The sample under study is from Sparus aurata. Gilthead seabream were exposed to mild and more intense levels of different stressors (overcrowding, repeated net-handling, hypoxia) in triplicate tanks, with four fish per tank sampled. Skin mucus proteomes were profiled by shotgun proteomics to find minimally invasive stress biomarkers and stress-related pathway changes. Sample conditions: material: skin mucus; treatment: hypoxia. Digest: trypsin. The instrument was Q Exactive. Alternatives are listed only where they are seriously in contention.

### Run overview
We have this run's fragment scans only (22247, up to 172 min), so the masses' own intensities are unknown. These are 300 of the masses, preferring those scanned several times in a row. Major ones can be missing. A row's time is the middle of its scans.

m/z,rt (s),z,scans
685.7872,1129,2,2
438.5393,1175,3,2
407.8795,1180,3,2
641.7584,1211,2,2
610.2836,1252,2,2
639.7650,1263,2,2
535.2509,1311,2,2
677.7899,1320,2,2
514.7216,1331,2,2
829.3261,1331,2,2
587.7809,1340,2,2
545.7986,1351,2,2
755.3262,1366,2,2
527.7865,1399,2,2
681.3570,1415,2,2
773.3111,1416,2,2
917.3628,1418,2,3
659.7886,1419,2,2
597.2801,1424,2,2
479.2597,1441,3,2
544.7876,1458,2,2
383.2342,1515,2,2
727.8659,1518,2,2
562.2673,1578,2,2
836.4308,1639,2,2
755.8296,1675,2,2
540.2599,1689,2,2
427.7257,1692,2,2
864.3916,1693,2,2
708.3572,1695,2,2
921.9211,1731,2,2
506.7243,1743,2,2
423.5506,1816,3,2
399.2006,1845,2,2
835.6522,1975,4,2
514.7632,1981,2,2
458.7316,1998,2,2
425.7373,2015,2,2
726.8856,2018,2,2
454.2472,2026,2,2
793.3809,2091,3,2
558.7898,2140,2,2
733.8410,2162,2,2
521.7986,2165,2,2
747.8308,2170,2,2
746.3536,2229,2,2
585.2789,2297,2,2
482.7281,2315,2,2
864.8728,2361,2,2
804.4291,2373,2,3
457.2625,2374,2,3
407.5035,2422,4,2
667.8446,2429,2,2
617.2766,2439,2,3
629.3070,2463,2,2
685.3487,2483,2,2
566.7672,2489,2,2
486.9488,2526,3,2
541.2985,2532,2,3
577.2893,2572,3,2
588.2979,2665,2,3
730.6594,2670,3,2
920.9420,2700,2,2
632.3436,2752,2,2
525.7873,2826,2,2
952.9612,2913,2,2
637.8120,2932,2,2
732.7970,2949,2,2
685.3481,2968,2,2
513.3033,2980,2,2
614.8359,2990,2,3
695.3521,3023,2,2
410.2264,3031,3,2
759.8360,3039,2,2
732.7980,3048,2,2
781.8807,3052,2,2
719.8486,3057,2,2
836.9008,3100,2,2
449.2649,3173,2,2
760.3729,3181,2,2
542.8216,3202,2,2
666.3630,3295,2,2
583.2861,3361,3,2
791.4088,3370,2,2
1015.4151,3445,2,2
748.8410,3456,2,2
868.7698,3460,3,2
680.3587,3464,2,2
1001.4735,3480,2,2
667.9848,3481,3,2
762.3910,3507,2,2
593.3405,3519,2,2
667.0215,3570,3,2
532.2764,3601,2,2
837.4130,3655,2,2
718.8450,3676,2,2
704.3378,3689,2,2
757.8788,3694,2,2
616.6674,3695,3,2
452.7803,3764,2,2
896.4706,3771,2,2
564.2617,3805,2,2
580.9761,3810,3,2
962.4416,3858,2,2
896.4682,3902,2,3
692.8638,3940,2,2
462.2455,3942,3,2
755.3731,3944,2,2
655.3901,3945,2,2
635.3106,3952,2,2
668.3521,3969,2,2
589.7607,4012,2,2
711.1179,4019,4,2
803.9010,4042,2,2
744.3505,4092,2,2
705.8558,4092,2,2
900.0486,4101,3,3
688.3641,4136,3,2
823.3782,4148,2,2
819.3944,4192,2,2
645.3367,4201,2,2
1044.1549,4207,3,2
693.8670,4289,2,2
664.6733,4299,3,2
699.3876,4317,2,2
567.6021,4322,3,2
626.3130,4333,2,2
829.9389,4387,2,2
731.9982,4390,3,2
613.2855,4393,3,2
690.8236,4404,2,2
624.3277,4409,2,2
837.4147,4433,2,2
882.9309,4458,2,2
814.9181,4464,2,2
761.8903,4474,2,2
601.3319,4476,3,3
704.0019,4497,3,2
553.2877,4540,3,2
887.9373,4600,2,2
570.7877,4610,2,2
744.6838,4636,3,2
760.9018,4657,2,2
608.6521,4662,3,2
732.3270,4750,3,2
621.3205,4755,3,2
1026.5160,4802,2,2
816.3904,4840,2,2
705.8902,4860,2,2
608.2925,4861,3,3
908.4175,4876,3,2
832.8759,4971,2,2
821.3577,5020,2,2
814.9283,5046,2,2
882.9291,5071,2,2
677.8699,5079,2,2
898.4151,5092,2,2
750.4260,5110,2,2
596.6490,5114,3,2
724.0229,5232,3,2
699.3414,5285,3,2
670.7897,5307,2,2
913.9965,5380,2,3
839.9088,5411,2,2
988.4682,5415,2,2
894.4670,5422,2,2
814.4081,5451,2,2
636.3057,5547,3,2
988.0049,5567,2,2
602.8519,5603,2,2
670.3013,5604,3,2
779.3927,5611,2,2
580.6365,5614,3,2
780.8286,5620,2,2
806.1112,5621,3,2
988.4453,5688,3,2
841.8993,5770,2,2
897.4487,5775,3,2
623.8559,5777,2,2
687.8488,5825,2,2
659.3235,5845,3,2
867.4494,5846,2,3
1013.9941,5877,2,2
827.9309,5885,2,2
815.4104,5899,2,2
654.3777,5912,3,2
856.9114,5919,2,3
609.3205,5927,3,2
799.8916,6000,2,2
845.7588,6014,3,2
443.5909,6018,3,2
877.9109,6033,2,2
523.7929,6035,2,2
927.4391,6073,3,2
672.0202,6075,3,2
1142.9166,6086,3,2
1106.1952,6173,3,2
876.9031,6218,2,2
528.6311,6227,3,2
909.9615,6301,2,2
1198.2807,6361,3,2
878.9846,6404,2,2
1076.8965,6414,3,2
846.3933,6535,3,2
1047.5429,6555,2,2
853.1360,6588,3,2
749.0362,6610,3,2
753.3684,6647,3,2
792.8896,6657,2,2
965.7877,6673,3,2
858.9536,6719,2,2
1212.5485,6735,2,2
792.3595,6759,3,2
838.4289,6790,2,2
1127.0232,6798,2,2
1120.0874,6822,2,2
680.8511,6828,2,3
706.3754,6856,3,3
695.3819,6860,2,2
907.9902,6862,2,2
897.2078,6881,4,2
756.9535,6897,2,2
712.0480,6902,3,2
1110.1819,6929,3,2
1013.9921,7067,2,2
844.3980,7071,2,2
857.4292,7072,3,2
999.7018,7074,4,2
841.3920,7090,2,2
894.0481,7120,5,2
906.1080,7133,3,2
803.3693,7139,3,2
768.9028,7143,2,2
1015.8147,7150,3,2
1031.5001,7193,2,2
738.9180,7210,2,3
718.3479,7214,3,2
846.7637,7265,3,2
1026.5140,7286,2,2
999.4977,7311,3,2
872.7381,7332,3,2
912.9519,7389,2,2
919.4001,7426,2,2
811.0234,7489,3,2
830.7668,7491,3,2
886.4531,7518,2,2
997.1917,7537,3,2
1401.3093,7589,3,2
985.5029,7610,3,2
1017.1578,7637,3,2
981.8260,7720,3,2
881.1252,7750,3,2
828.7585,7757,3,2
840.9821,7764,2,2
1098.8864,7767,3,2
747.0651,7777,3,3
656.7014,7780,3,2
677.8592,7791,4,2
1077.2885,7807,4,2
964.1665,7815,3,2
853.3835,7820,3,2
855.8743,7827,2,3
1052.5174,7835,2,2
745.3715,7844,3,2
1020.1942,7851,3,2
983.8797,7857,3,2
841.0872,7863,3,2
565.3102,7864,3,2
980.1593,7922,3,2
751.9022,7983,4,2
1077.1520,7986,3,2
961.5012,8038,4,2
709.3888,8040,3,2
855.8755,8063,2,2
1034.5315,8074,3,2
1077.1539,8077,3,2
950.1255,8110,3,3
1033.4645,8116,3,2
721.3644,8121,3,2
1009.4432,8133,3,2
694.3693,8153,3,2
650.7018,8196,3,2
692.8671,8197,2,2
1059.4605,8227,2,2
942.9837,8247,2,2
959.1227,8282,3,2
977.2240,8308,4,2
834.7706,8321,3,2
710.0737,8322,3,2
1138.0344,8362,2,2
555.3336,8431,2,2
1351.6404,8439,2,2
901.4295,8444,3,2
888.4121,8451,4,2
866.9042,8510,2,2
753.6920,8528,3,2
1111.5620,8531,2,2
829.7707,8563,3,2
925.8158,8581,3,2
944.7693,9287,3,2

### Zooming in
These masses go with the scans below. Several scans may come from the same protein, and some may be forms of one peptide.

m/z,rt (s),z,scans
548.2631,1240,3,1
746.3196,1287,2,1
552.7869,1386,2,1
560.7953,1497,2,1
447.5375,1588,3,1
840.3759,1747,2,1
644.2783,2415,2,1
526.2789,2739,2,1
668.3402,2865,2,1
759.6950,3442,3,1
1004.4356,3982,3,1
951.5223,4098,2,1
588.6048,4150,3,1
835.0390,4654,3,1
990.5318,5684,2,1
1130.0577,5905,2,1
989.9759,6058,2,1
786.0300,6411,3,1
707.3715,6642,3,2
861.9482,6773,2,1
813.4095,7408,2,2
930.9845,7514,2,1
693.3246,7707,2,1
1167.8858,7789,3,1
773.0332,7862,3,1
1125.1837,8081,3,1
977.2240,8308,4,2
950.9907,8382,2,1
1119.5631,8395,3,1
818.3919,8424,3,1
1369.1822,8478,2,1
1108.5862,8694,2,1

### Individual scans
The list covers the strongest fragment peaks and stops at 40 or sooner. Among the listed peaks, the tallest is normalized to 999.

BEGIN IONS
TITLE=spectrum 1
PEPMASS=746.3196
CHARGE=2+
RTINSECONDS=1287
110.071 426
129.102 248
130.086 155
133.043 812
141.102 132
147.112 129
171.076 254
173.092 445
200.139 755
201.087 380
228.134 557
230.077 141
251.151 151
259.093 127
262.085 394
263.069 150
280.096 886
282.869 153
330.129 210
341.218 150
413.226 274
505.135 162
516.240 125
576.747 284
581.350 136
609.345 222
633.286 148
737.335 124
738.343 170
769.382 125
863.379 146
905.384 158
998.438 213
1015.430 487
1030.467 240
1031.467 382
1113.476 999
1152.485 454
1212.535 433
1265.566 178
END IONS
Fragment matches:
y2	280.10
b4	413.23
b6	609.35
b7	769.38
b9	998.44
b10	1113.48
b11	1212.54
y2-H2O	262.09
a6	581.35
int(DDV)	330.13
int(C[+57.0215]NDD)	505.14
immonium C(cam)	133.04
Peptide: AGQRPVC[+57.0215]NDDVC[+57.0215]T - almost certain

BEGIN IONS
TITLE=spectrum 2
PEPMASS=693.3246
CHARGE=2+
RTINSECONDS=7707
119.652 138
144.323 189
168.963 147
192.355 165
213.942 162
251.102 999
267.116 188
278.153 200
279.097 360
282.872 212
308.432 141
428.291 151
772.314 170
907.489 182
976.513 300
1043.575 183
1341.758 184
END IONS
Fragment matches:
y2	278.15
y8	976.51
b2	279.10
a2	251.10
Peptide: DYMDQLTQIMK - highly likely

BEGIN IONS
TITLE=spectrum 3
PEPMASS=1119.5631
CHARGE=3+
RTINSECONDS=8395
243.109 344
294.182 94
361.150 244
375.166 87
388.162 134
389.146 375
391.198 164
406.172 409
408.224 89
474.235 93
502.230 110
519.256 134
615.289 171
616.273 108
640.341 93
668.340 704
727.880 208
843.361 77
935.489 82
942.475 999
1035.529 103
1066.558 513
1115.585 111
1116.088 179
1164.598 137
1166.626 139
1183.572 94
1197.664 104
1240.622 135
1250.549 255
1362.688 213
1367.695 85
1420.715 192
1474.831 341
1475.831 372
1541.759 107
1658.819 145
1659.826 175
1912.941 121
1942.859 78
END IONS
Fragment matches:
y2	294.18
y3	408.22
y5	668.34
y9	1066.56
y13	1474.83
y20++	1115.59
y22++	1240.62
y24++	1362.69
b2	243.11
b3	406.17
b4	519.26
y3-NH3	391.20
b3-H2O	388.16
b3-NH3	389.15
b4-NH3	502.23
b5-H2O	615.29
b5-NH3	616.27
int(PYN)	375.17
y20++ isotope	1116.09
y13 isotope	1475.83
Peptide: QNYLNPFYSPAYSEAHPVLVPSTLPYNFK - highly likely

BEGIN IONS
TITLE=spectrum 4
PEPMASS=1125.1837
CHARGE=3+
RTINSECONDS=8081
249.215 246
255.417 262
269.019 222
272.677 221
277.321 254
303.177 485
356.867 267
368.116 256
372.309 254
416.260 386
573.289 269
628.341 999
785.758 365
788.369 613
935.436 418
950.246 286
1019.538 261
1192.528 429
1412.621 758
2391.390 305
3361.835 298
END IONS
Fragment matches:
y2	303.18
y3	416.26
y5	628.34
y6	788.37
y7	935.44
y9	1192.53
y11	1412.62
Peptide: LSQDLETTEQLC[+57.0215]SSLQQGYQEFC[+57.0215]PDIQR - highly likely

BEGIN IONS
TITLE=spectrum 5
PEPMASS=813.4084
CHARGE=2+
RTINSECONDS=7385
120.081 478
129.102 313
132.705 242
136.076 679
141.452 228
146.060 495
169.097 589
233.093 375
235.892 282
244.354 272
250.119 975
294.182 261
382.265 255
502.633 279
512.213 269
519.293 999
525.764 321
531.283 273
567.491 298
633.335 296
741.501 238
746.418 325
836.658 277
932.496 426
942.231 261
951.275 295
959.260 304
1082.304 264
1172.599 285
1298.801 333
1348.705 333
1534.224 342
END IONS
Fragment matches:
y2	294.18
y4	519.29
y5	633.34
y6	746.42
y7	932.50
y11	1348.71
y1-H2O	129.10
a2	250.12
int(PA)	169.10
immonium F	120.08
immonium Y	136.08
Peptide: NYPATFWLNPQFK - almost certain

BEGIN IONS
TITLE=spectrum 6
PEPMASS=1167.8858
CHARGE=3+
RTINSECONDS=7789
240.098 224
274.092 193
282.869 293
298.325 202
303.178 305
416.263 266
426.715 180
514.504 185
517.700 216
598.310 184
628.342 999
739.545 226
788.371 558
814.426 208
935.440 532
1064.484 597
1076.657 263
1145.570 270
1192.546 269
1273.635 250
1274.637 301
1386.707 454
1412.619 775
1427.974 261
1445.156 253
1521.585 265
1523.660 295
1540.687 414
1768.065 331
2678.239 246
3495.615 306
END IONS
Against scan 4, this peptide measures about 128.11 Da heavier. Shared peaks include scan 4's y2, y3, y5, y6, y7, y9 and y11.
Fragment matches:
y2	303.18
y3	416.26
y5	628.34
y6	788.37
y7	935.44
y8	1064.48
y9	1192.55
y11	1412.62
y12	1540.69
b7	814.43
b10	1145.57
b11	1273.64
b12	1386.71
y12-NH3	1523.66
b11 isotope	1274.64
Peptide: KLSQDLETTEQLC[+57.0215]SSLQQGYQEFC[+57.0215]PDIQR - highly likely

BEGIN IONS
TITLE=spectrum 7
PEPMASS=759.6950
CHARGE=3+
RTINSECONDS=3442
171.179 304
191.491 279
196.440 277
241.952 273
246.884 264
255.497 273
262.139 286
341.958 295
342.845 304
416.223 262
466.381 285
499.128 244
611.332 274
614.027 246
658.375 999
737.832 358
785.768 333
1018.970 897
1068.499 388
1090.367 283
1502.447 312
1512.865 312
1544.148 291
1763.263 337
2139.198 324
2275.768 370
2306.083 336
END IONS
Fragment matches: none
Peptide: no reliable match

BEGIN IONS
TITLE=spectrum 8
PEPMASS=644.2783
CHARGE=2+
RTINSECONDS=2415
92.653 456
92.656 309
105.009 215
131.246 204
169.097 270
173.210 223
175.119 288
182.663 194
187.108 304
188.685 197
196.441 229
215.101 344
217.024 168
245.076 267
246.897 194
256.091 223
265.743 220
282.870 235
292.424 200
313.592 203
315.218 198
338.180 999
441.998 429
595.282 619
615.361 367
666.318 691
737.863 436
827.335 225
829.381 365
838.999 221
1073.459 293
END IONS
Fragment matches:
y1	175.12
y2	338.18
y5	595.28
y6	666.32
y7	829.38
y9	1073.46
b2	215.10
a2	187.11
Peptide: VDEDYAAADYR - almost certain

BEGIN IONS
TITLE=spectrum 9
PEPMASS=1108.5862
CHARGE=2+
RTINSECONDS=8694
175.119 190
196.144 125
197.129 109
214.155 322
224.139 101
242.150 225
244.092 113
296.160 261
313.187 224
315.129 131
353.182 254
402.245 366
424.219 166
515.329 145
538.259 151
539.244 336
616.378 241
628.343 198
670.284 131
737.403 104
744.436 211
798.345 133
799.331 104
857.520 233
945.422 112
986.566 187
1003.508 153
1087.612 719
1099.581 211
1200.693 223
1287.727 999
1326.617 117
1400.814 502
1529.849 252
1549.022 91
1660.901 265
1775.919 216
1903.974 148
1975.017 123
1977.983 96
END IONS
Fragment matches:
y1	175.12
y3	402.25
y4	515.33
y5	616.38
y6	744.44
y7	857.52
y8	986.57
y9	1087.61
y10	1200.69
y11	1287.73
y12	1400.81
y13	1529.85
y14	1660.90
y15	1775.92
y17	1903.97
y18	1975.02
b2	242.15
b3	313.19
b2-H2O	224.14
b3-NH3	296.16
b4-NH3	353.18
b5-NH3	424.22
b6-H2O	538.26
b6-NH3	539.24
b7-NH3	670.28
b8-H2O	798.35
b8-NH3	799.33
a2	214.16
p-H2O++	1099.58
int(GAD)	244.09
int(AGAD)	315.13
Peptide: QLAGADMEISITELQTILNR - almost certain

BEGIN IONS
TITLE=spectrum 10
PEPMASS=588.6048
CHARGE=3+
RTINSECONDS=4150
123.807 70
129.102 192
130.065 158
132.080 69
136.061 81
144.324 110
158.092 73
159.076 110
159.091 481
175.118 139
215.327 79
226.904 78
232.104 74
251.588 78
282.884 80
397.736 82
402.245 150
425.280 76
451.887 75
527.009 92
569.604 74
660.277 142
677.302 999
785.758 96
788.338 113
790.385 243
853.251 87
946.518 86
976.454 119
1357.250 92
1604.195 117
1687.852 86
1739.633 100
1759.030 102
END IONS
Fragment matches:
y1	175.12
y3	402.25
y5	677.30
y6	790.39
b6	660.28
b7	788.34
y1-NH3	158.09
a2	159.08
immonium W	159.09
Peptide: DADKETQWIC[+57.0215]DQVR - highly likely

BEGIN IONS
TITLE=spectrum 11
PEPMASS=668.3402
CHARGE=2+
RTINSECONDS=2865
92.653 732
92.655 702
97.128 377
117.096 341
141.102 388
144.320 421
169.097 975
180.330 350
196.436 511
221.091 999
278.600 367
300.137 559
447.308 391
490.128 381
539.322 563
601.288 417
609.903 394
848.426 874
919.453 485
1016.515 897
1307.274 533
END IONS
Fragment matches:
y7	848.43
y8	919.45
y9	1016.52
b2	221.09
b6-H2O	601.29
int(PAM)	300.14
Peptide: YGVPAMVQSQQK - highly likely

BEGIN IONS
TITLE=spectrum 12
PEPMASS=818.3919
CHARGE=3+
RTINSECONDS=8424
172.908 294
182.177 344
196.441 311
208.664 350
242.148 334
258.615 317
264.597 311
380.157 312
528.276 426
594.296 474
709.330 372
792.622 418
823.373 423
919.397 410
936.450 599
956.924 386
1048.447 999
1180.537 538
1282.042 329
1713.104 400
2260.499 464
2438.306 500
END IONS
Fragment matches:
y5	594.30
y6	709.33
y7	823.37
y8	936.45
b8	919.40
b9	1048.45
Peptide: FSNHASFQEILNELNDYAGQR - highly likely

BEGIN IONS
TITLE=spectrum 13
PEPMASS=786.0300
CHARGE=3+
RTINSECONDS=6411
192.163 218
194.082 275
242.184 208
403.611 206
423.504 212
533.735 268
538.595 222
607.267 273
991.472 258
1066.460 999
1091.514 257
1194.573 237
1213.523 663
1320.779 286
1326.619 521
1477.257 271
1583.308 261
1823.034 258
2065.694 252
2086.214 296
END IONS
Fragment matches:
y8	1066.46
y8++	533.74
y9	1213.52
y9++	607.27
y10	1326.62
Peptide: TSGNVDDDLIIFPDDC[+57.0215]EFKR - about even

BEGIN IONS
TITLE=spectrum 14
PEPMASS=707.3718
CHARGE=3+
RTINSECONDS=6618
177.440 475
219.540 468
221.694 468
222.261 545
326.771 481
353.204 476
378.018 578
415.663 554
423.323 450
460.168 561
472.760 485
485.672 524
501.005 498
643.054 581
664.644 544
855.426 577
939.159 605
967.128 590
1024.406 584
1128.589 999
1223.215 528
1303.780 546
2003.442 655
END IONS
Fragment matches: none
Peptide: unidentified

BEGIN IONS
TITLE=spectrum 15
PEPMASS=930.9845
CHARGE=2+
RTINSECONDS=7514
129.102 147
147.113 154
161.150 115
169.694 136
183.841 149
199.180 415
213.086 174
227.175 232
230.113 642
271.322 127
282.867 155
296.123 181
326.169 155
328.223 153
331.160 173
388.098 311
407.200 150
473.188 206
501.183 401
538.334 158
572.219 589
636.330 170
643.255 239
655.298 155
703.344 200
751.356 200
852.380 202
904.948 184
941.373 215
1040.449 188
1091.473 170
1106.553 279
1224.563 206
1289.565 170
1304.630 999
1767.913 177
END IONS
Fragment matches:
y1	147.11
y5	636.33
y6	751.36
y11	1304.63
y12++	703.34
b2	227.18
b3	328.22
y1-H2O	129.10
a2	199.18
int(PDL)	326.17
int(TQT)	331.16
Peptide: LLTQTPDLDLDQFVDK - highly likely

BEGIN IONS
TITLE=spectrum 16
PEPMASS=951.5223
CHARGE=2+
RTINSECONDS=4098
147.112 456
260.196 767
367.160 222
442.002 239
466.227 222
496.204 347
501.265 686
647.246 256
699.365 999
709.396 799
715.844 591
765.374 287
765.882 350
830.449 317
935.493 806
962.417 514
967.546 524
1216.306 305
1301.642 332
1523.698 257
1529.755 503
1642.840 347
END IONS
Fragment matches:
y1	147.11
y2	260.20
y9	967.55
y15++	830.45
b6	709.40
b8	935.49
b12	1301.64
b13++	715.84
b14	1529.76
b14++	765.37
b15	1642.84
int(PGPD)	367.16
int(PGPDE)	496.20
b14++ isotope	765.88
Peptide: LENRPVPEPGPDEVLLK - almost certain

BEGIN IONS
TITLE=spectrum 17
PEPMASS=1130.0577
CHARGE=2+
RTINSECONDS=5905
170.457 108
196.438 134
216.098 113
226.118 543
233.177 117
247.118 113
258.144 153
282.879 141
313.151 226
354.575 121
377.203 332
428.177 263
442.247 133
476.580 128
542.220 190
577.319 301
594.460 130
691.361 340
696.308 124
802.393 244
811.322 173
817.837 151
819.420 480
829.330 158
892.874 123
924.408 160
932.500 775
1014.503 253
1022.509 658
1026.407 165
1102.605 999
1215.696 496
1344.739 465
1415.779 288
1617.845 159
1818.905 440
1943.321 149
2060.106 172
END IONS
Fragment matches:
y3	377.20
y5	577.32
y6	691.36
y7	819.42
y8	932.50
y10	1102.61
y11	1215.70
y12	1344.74
y13	1415.78
y17	1818.91
y19++	1022.51
b2	216.10
b3	313.15
y2-H2O	258.14
y7-NH3	802.39
b10-H2O	1026.41
int(PQ)	226.12
int(PQSD)	428.18
int(PQSDN)	542.22
Peptide: NTPQSDNSAELGLLQNSLTEK - almost certain

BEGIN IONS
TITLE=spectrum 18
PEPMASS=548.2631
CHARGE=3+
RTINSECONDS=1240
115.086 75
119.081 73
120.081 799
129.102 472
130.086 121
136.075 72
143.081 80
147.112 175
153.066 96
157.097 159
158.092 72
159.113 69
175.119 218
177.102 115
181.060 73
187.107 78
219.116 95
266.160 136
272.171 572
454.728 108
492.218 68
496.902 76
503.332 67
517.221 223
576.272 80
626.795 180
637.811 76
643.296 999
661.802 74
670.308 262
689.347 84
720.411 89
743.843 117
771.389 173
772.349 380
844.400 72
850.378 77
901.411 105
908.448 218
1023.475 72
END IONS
Fragment matches:
y1	175.12
y2	272.17
y5	643.30
y6	771.39
y7	908.45
y7++	454.73
y8	1023.48
y9++	576.27
y10++	626.80
y11++	670.31
y12++	743.84
y13++	772.35
b2	157.10
y1-NH3	158.09
y11-NH3++	661.80
a2	129.10
int(HK)	266.16
immonium F	120.08
Peptide: VGFSTQDHKPC[+57.0215]NPR - almost certain

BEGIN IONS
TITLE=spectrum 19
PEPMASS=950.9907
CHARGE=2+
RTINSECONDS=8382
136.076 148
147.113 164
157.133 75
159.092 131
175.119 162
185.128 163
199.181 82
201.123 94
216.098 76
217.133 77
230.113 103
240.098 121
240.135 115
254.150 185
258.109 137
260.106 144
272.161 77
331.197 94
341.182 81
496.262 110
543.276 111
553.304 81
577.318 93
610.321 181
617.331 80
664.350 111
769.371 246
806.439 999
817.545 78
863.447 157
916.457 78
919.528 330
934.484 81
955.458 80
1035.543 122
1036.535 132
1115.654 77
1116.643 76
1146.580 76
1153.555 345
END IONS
Fragment matches:
y1	147.11
y3	331.20
y5	543.28
y7	769.37
y8	955.46
y10	1153.56
b3	272.16
y15-NH3++	863.45
b3-H2O	254.15
b6-H2O	617.33
immonium Y	136.08
immonium W	159.09
Peptide: ASLISYLPTWPEPDPSK - highly likely

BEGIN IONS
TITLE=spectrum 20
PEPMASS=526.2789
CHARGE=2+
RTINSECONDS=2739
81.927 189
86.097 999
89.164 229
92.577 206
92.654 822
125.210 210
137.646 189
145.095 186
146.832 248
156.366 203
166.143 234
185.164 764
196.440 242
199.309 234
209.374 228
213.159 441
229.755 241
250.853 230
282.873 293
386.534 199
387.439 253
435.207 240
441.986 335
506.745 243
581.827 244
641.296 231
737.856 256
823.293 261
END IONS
Fragment matches:
y5	641.30
b2	213.16
a2	185.16
immonium L/I	86.10
Peptide: VLTPAMYEK - highly likely

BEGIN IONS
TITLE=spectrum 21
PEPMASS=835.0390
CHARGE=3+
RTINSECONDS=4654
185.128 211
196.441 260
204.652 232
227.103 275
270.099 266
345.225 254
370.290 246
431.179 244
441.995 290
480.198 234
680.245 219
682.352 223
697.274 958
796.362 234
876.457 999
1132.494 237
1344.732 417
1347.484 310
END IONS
Fragment matches:
y3	345.23
y8	876.46
b6	697.27
b6-NH3	680.25
a2	270.10
int(PE)	227.10
Peptide: HC[+57.0215]DNGLPEDC[+57.0215]TVQTPAFTDAVR - about even

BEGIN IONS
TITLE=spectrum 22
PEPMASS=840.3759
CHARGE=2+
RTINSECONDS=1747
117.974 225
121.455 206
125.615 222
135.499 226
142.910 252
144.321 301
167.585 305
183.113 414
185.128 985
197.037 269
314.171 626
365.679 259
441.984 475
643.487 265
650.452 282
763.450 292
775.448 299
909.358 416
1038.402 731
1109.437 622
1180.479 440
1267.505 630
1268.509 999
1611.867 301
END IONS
Fragment matches:
y8	909.36
y9	1038.40
y10	1109.44
y11	1180.48
y12	1267.51
b2	185.13
b3	314.17
Peptide: IAEVSAAESDC[+57.0215]ESSPK - highly likely

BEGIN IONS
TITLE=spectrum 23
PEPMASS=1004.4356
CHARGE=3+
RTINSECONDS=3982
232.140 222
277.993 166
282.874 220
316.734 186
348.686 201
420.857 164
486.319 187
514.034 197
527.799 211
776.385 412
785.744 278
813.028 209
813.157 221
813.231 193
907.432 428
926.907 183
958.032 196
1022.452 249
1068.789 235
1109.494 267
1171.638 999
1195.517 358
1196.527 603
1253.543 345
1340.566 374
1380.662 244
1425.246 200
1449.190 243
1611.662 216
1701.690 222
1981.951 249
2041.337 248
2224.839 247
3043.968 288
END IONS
Fragment matches:
y2	232.14
y7	776.39
y8	907.43
y9	1022.45
y10	1109.49
y11	1196.53
y12	1253.54
y13	1340.57
b12	1195.52
y15-H2O	1611.66
Peptide: VHPGTTGTEDAEIAEC[+57.0215]SGSSDMSQDLTGR via the M+3 peak - highly likely

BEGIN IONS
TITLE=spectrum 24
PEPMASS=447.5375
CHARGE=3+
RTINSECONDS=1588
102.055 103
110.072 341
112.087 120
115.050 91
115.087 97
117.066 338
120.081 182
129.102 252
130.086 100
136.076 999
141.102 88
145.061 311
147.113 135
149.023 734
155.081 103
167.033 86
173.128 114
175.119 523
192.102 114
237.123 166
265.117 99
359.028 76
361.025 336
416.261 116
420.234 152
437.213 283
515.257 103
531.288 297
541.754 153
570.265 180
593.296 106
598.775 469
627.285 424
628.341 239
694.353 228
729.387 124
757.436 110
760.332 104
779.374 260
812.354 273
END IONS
Fragment matches:
y1	175.12
y3	437.21
y6	812.35
y9++	541.75
y10++	570.27
y11++	598.78
y12++	627.29
b2	145.06
a2	117.07
int(GG)	115.05
immonium R-NH3	112.09
immonium F	120.08
immonium Y	136.08
Peptide: SGGGGGRPYDFDR - almost certain

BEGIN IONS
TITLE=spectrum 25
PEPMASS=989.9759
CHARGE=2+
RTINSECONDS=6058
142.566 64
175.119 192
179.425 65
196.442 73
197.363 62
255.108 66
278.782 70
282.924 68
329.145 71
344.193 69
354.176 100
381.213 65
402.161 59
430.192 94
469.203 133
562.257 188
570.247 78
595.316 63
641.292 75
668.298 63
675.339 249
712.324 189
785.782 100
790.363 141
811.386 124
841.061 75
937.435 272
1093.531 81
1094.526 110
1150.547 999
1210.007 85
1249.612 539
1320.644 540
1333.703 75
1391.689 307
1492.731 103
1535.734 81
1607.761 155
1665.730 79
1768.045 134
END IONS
Fragment matches:
y1	175.12
y5	562.26
y6	675.34
y7	790.36
y8	937.44
y10	1093.53
y11	1150.55
y12	1249.61
y13	1320.64
y14	1391.69
y15	1492.73
y16	1607.76
b4-H2O	255.11
b5-H2O	354.18
b6-H2O	469.20
b7-H2O	570.25
b8-H2O	641.29
b9-H2O	712.32
b10-H2O	811.39
int(GGVD)	329.15
int(DISN)	430.19
y10 isotope	1094.53
Peptide: GTGGVDTAAVGGVFDISNADR - almost certain

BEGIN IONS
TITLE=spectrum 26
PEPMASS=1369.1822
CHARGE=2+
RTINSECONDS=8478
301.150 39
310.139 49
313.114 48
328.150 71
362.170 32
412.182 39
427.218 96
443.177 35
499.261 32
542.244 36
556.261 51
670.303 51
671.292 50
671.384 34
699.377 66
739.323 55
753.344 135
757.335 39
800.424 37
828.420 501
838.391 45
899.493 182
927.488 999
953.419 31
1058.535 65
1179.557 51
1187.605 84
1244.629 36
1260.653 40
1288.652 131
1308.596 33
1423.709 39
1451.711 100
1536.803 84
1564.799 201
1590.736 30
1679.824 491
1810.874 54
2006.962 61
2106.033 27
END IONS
Fragment matches:
y10	1058.54
y16	1810.87
b4	499.26
b6	699.38
b7	828.42
b8	927.49
b10	1187.61
b11	1288.65
b12	1451.71
b13	1564.80
b14	1679.82
b17	2006.96
b18	2106.03
a6	671.38
a7	800.42
a8	899.49
a11	1260.65
a13	1536.80
int(NSV)	301.15
int(PTE-H2O)	310.14
int(PTE)	328.15
int(PYT)	362.17
int(LDPT)	427.22
int(DPTE)	443.18
int(PTEVE)	556.26
int(PTEVEN)	670.30
int(PYTYLD)	753.34
Peptide: VRNESLEVPYTYLDPTEVENSVAI - highly likely

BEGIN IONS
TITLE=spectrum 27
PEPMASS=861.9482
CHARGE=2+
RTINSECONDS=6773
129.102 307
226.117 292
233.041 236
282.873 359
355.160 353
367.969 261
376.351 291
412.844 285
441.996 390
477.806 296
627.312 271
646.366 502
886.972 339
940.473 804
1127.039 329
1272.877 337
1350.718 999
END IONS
Fragment matches:
y5	646.37
y7	940.47
y11	1350.72
b2-H2O	226.12
b3-H2O	355.16
Peptide: DKEPTIVYMPLFNR - about even

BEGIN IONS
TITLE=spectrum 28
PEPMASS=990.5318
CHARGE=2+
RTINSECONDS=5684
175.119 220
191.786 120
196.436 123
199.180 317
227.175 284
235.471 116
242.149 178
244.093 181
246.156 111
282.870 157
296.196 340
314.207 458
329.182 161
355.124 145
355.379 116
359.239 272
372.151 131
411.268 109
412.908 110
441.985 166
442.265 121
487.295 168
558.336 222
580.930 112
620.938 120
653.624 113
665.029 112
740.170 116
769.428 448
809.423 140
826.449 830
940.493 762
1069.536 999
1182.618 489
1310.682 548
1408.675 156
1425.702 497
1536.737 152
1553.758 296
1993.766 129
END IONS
Fragment matches:
y1	175.12
y2	246.16
y3	359.24
y4	487.30
y5	558.34
y7	769.43
y8	826.45
y9	940.49
y10	1069.54
y11	1182.62
y12	1310.68
y13	1425.70
y14	1553.76
b2	227.18
b3	314.21
y8-NH3	809.42
y13-NH3	1408.68
y14-NH3	1536.74
b3-H2O	296.20
a2	199.18
int(LQ)	242.15
int(QD)	244.09
int(SLQ)	329.18
int(QDQ)	372.15
int(LSLQ)	442.27
Peptide: ILSLQDQLENGPNAQLAR - almost certain

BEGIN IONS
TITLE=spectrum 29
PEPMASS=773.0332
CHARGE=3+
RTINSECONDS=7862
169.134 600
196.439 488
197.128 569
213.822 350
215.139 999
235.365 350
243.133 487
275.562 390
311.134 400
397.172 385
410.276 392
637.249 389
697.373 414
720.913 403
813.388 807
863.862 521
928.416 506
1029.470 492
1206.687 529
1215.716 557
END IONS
Fragment matches:
y6	813.39
y7	928.42
y8	1029.47
b2	243.13
a2	215.14
Peptide: EIFPVAGIMDTNTDTC[+57.0215]YTIR - about even

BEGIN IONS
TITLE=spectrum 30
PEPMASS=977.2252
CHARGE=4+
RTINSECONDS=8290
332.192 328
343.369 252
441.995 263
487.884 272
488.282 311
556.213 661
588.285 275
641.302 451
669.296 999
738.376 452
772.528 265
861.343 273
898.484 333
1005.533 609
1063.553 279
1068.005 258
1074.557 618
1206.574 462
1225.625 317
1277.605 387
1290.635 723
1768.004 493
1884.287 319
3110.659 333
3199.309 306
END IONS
Fragment matches: none
Peptide: unidentified

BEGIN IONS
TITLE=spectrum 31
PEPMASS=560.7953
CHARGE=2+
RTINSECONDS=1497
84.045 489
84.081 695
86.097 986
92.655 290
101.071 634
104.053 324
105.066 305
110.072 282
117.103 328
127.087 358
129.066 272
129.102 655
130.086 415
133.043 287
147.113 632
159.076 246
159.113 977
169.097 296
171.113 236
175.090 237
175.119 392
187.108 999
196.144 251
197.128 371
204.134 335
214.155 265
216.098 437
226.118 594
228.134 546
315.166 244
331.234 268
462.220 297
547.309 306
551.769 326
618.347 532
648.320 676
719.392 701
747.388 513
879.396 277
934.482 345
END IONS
Fragment matches:
y1	147.11
y3	331.23
y5	547.31
y6	618.35
y7	719.39
y9	934.48
b2	187.11
y1-H2O	129.10
y1-NH3	130.09
b2-H2O	169.10
a2	159.11
immonium Q-NH3	84.05
immonium K-NH3	84.08
immonium L/I	86.10
immonium Q	101.07
Peptide: VSSQTATDALK - almost certain

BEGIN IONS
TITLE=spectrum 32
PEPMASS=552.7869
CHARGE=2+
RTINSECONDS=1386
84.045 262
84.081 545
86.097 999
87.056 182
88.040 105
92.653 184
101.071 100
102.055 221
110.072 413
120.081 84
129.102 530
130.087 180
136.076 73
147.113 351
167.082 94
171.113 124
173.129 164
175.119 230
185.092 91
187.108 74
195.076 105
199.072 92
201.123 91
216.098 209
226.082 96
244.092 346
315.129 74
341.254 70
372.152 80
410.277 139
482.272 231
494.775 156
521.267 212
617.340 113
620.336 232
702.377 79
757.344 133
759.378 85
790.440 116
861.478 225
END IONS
Fragment matches:
y1	175.12
y5	521.27
y6	620.34
y8	790.44
y9	861.48
b2	244.09
b3	315.13
b4	372.15
b2-H2O	226.08
a1	87.06
a2	216.10
immonium E-H2O	84.05
immonium L/I	86.10
immonium E	102.06
Peptide: NEAGIVSSTAR - almost certain

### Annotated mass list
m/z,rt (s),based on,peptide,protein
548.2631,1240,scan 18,VGFSTQDHKPC[+57.0215]NPR,ppm1bb
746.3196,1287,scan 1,AGQRPVC[+57.0215]NDDVC[+57.0215]T,prxl2b
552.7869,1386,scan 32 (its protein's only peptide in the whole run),NEAGIVSSTAR,PALLD (rests on one peptide)
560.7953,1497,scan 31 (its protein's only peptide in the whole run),VSSQTATDALK,PARG (rests on one peptide)
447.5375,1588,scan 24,SGGGGGRPYDFDR,HNRNPA1L2
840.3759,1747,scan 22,IAEVSAAESDC[+57.0215]ESSPK,NIBAN2
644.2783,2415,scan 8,VDEDYAAADYR,Cytokine receptor-like factor 3 (A0A671X5X8)
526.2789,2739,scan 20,VLTPAMYEK,CKB
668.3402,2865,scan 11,YGVPAMVQSQQK,DARS1
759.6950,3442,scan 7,unknown,-
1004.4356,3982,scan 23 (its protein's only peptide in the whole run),VHPGTTGTEDAEIAEC[+57.0215]SGSSDMSQDLTGR via the M+3 peak,PARG (rests on one peptide)
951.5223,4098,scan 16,LENRPVPEPGPDEVLLK,SORD
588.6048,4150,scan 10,DADKETQWIC[+57.0215]DQVR,Cystatin-B (A0A671W8Y5)
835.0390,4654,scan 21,HC[+57.0215]DNGLPEDC[+57.0215]TVQTPAFTDAVR (uncertain),"NIBAN2, if the peptide is right"
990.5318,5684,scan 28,ILSLQDQLENGPNAQLAR,RRBP1
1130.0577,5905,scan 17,NTPQSDNSAELGLLQNSLTEK,RRBP1
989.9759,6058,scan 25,GTGGVDTAAVGGVFDISNADR,CKB
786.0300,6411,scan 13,TSGNVDDDLIIFPDDC[+57.0215]EFKR (uncertain),"ADRM1, if the peptide is right"
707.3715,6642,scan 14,unknown,-
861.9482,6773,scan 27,DKEPTIVYMPLFNR (uncertain),"Cytosolic phospholipase A2 gamma-like (A0A671V3Z8), if the peptide is right"
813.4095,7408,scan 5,NYPATFWLNPQFK,CAPN1
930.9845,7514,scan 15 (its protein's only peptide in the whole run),LLTQTPDLDLDQFVDK,CANX (rests on one peptide)
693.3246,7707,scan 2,DYMDQLTQIMK,mapk13
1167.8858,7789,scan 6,KLSQDLETTEQLC[+57.0215]SSLQQGYQEFC[+57.0215]PDIQR,evpla
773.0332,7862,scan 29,EIFPVAGIMDTNTDTC[+57.0215]YTIR (uncertain),"evpla, if the peptide is right"
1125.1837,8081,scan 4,LSQDLETTEQLC[+57.0215]SSLQQGYQEFC[+57.0215]PDIQR,evpla
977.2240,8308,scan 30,unknown,-
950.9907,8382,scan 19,ASLISYLPTWPEPDPSK,Mucin-5AC-like (A0A671YMJ9)
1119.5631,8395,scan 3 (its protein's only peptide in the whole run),QNYLNPFYSPAYSEAHPVLVPSTLPYNFK,MTMR6 (rests on one peptide)
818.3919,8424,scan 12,FSNHASFQEILNELNDYAGQR,TRIP10
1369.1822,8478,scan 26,VRNESLEVPYTYLDPTEVENSVAI,"Arachidonate 12-lipoxygenase, 12R-type-like (A0A671WZH0)"
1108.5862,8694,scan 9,QLAGADMEISITELQTILNR,CAPN1

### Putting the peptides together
- Scans 4 and 6: 2 peptides of Envoplakin a (evpla, A0A671YGU6). These scans cover residues 667-695 of its 1991 residues. Scan 29 may belong here too.
- Scans 5 and 9: 2 peptides of Calpain-1 catalytic subunit (CAPN1, A0A671V5F1). These scans cover residues 382-394 and 544-563 of its 705 residues.
- Scans 17 and 28: 2 peptides of Ribosome binding protein 1a (RRBP1, A0A671YV38). These scans cover residues 445-462 and 710-730 of its 1092 residues.
- Scans 20 and 25: 2 peptides of creatine kinase (CKB, A0A671XBG1). These scans cover residues 33-41 and 321-341 of its 381 residues.
- Scans 23 and 31: 2 peptides of poly(ADP-ribose) glycohydrolase (PARG, A0A671Y3X9). These scans cover residues 198-226 and 751-761 of its 776 residues.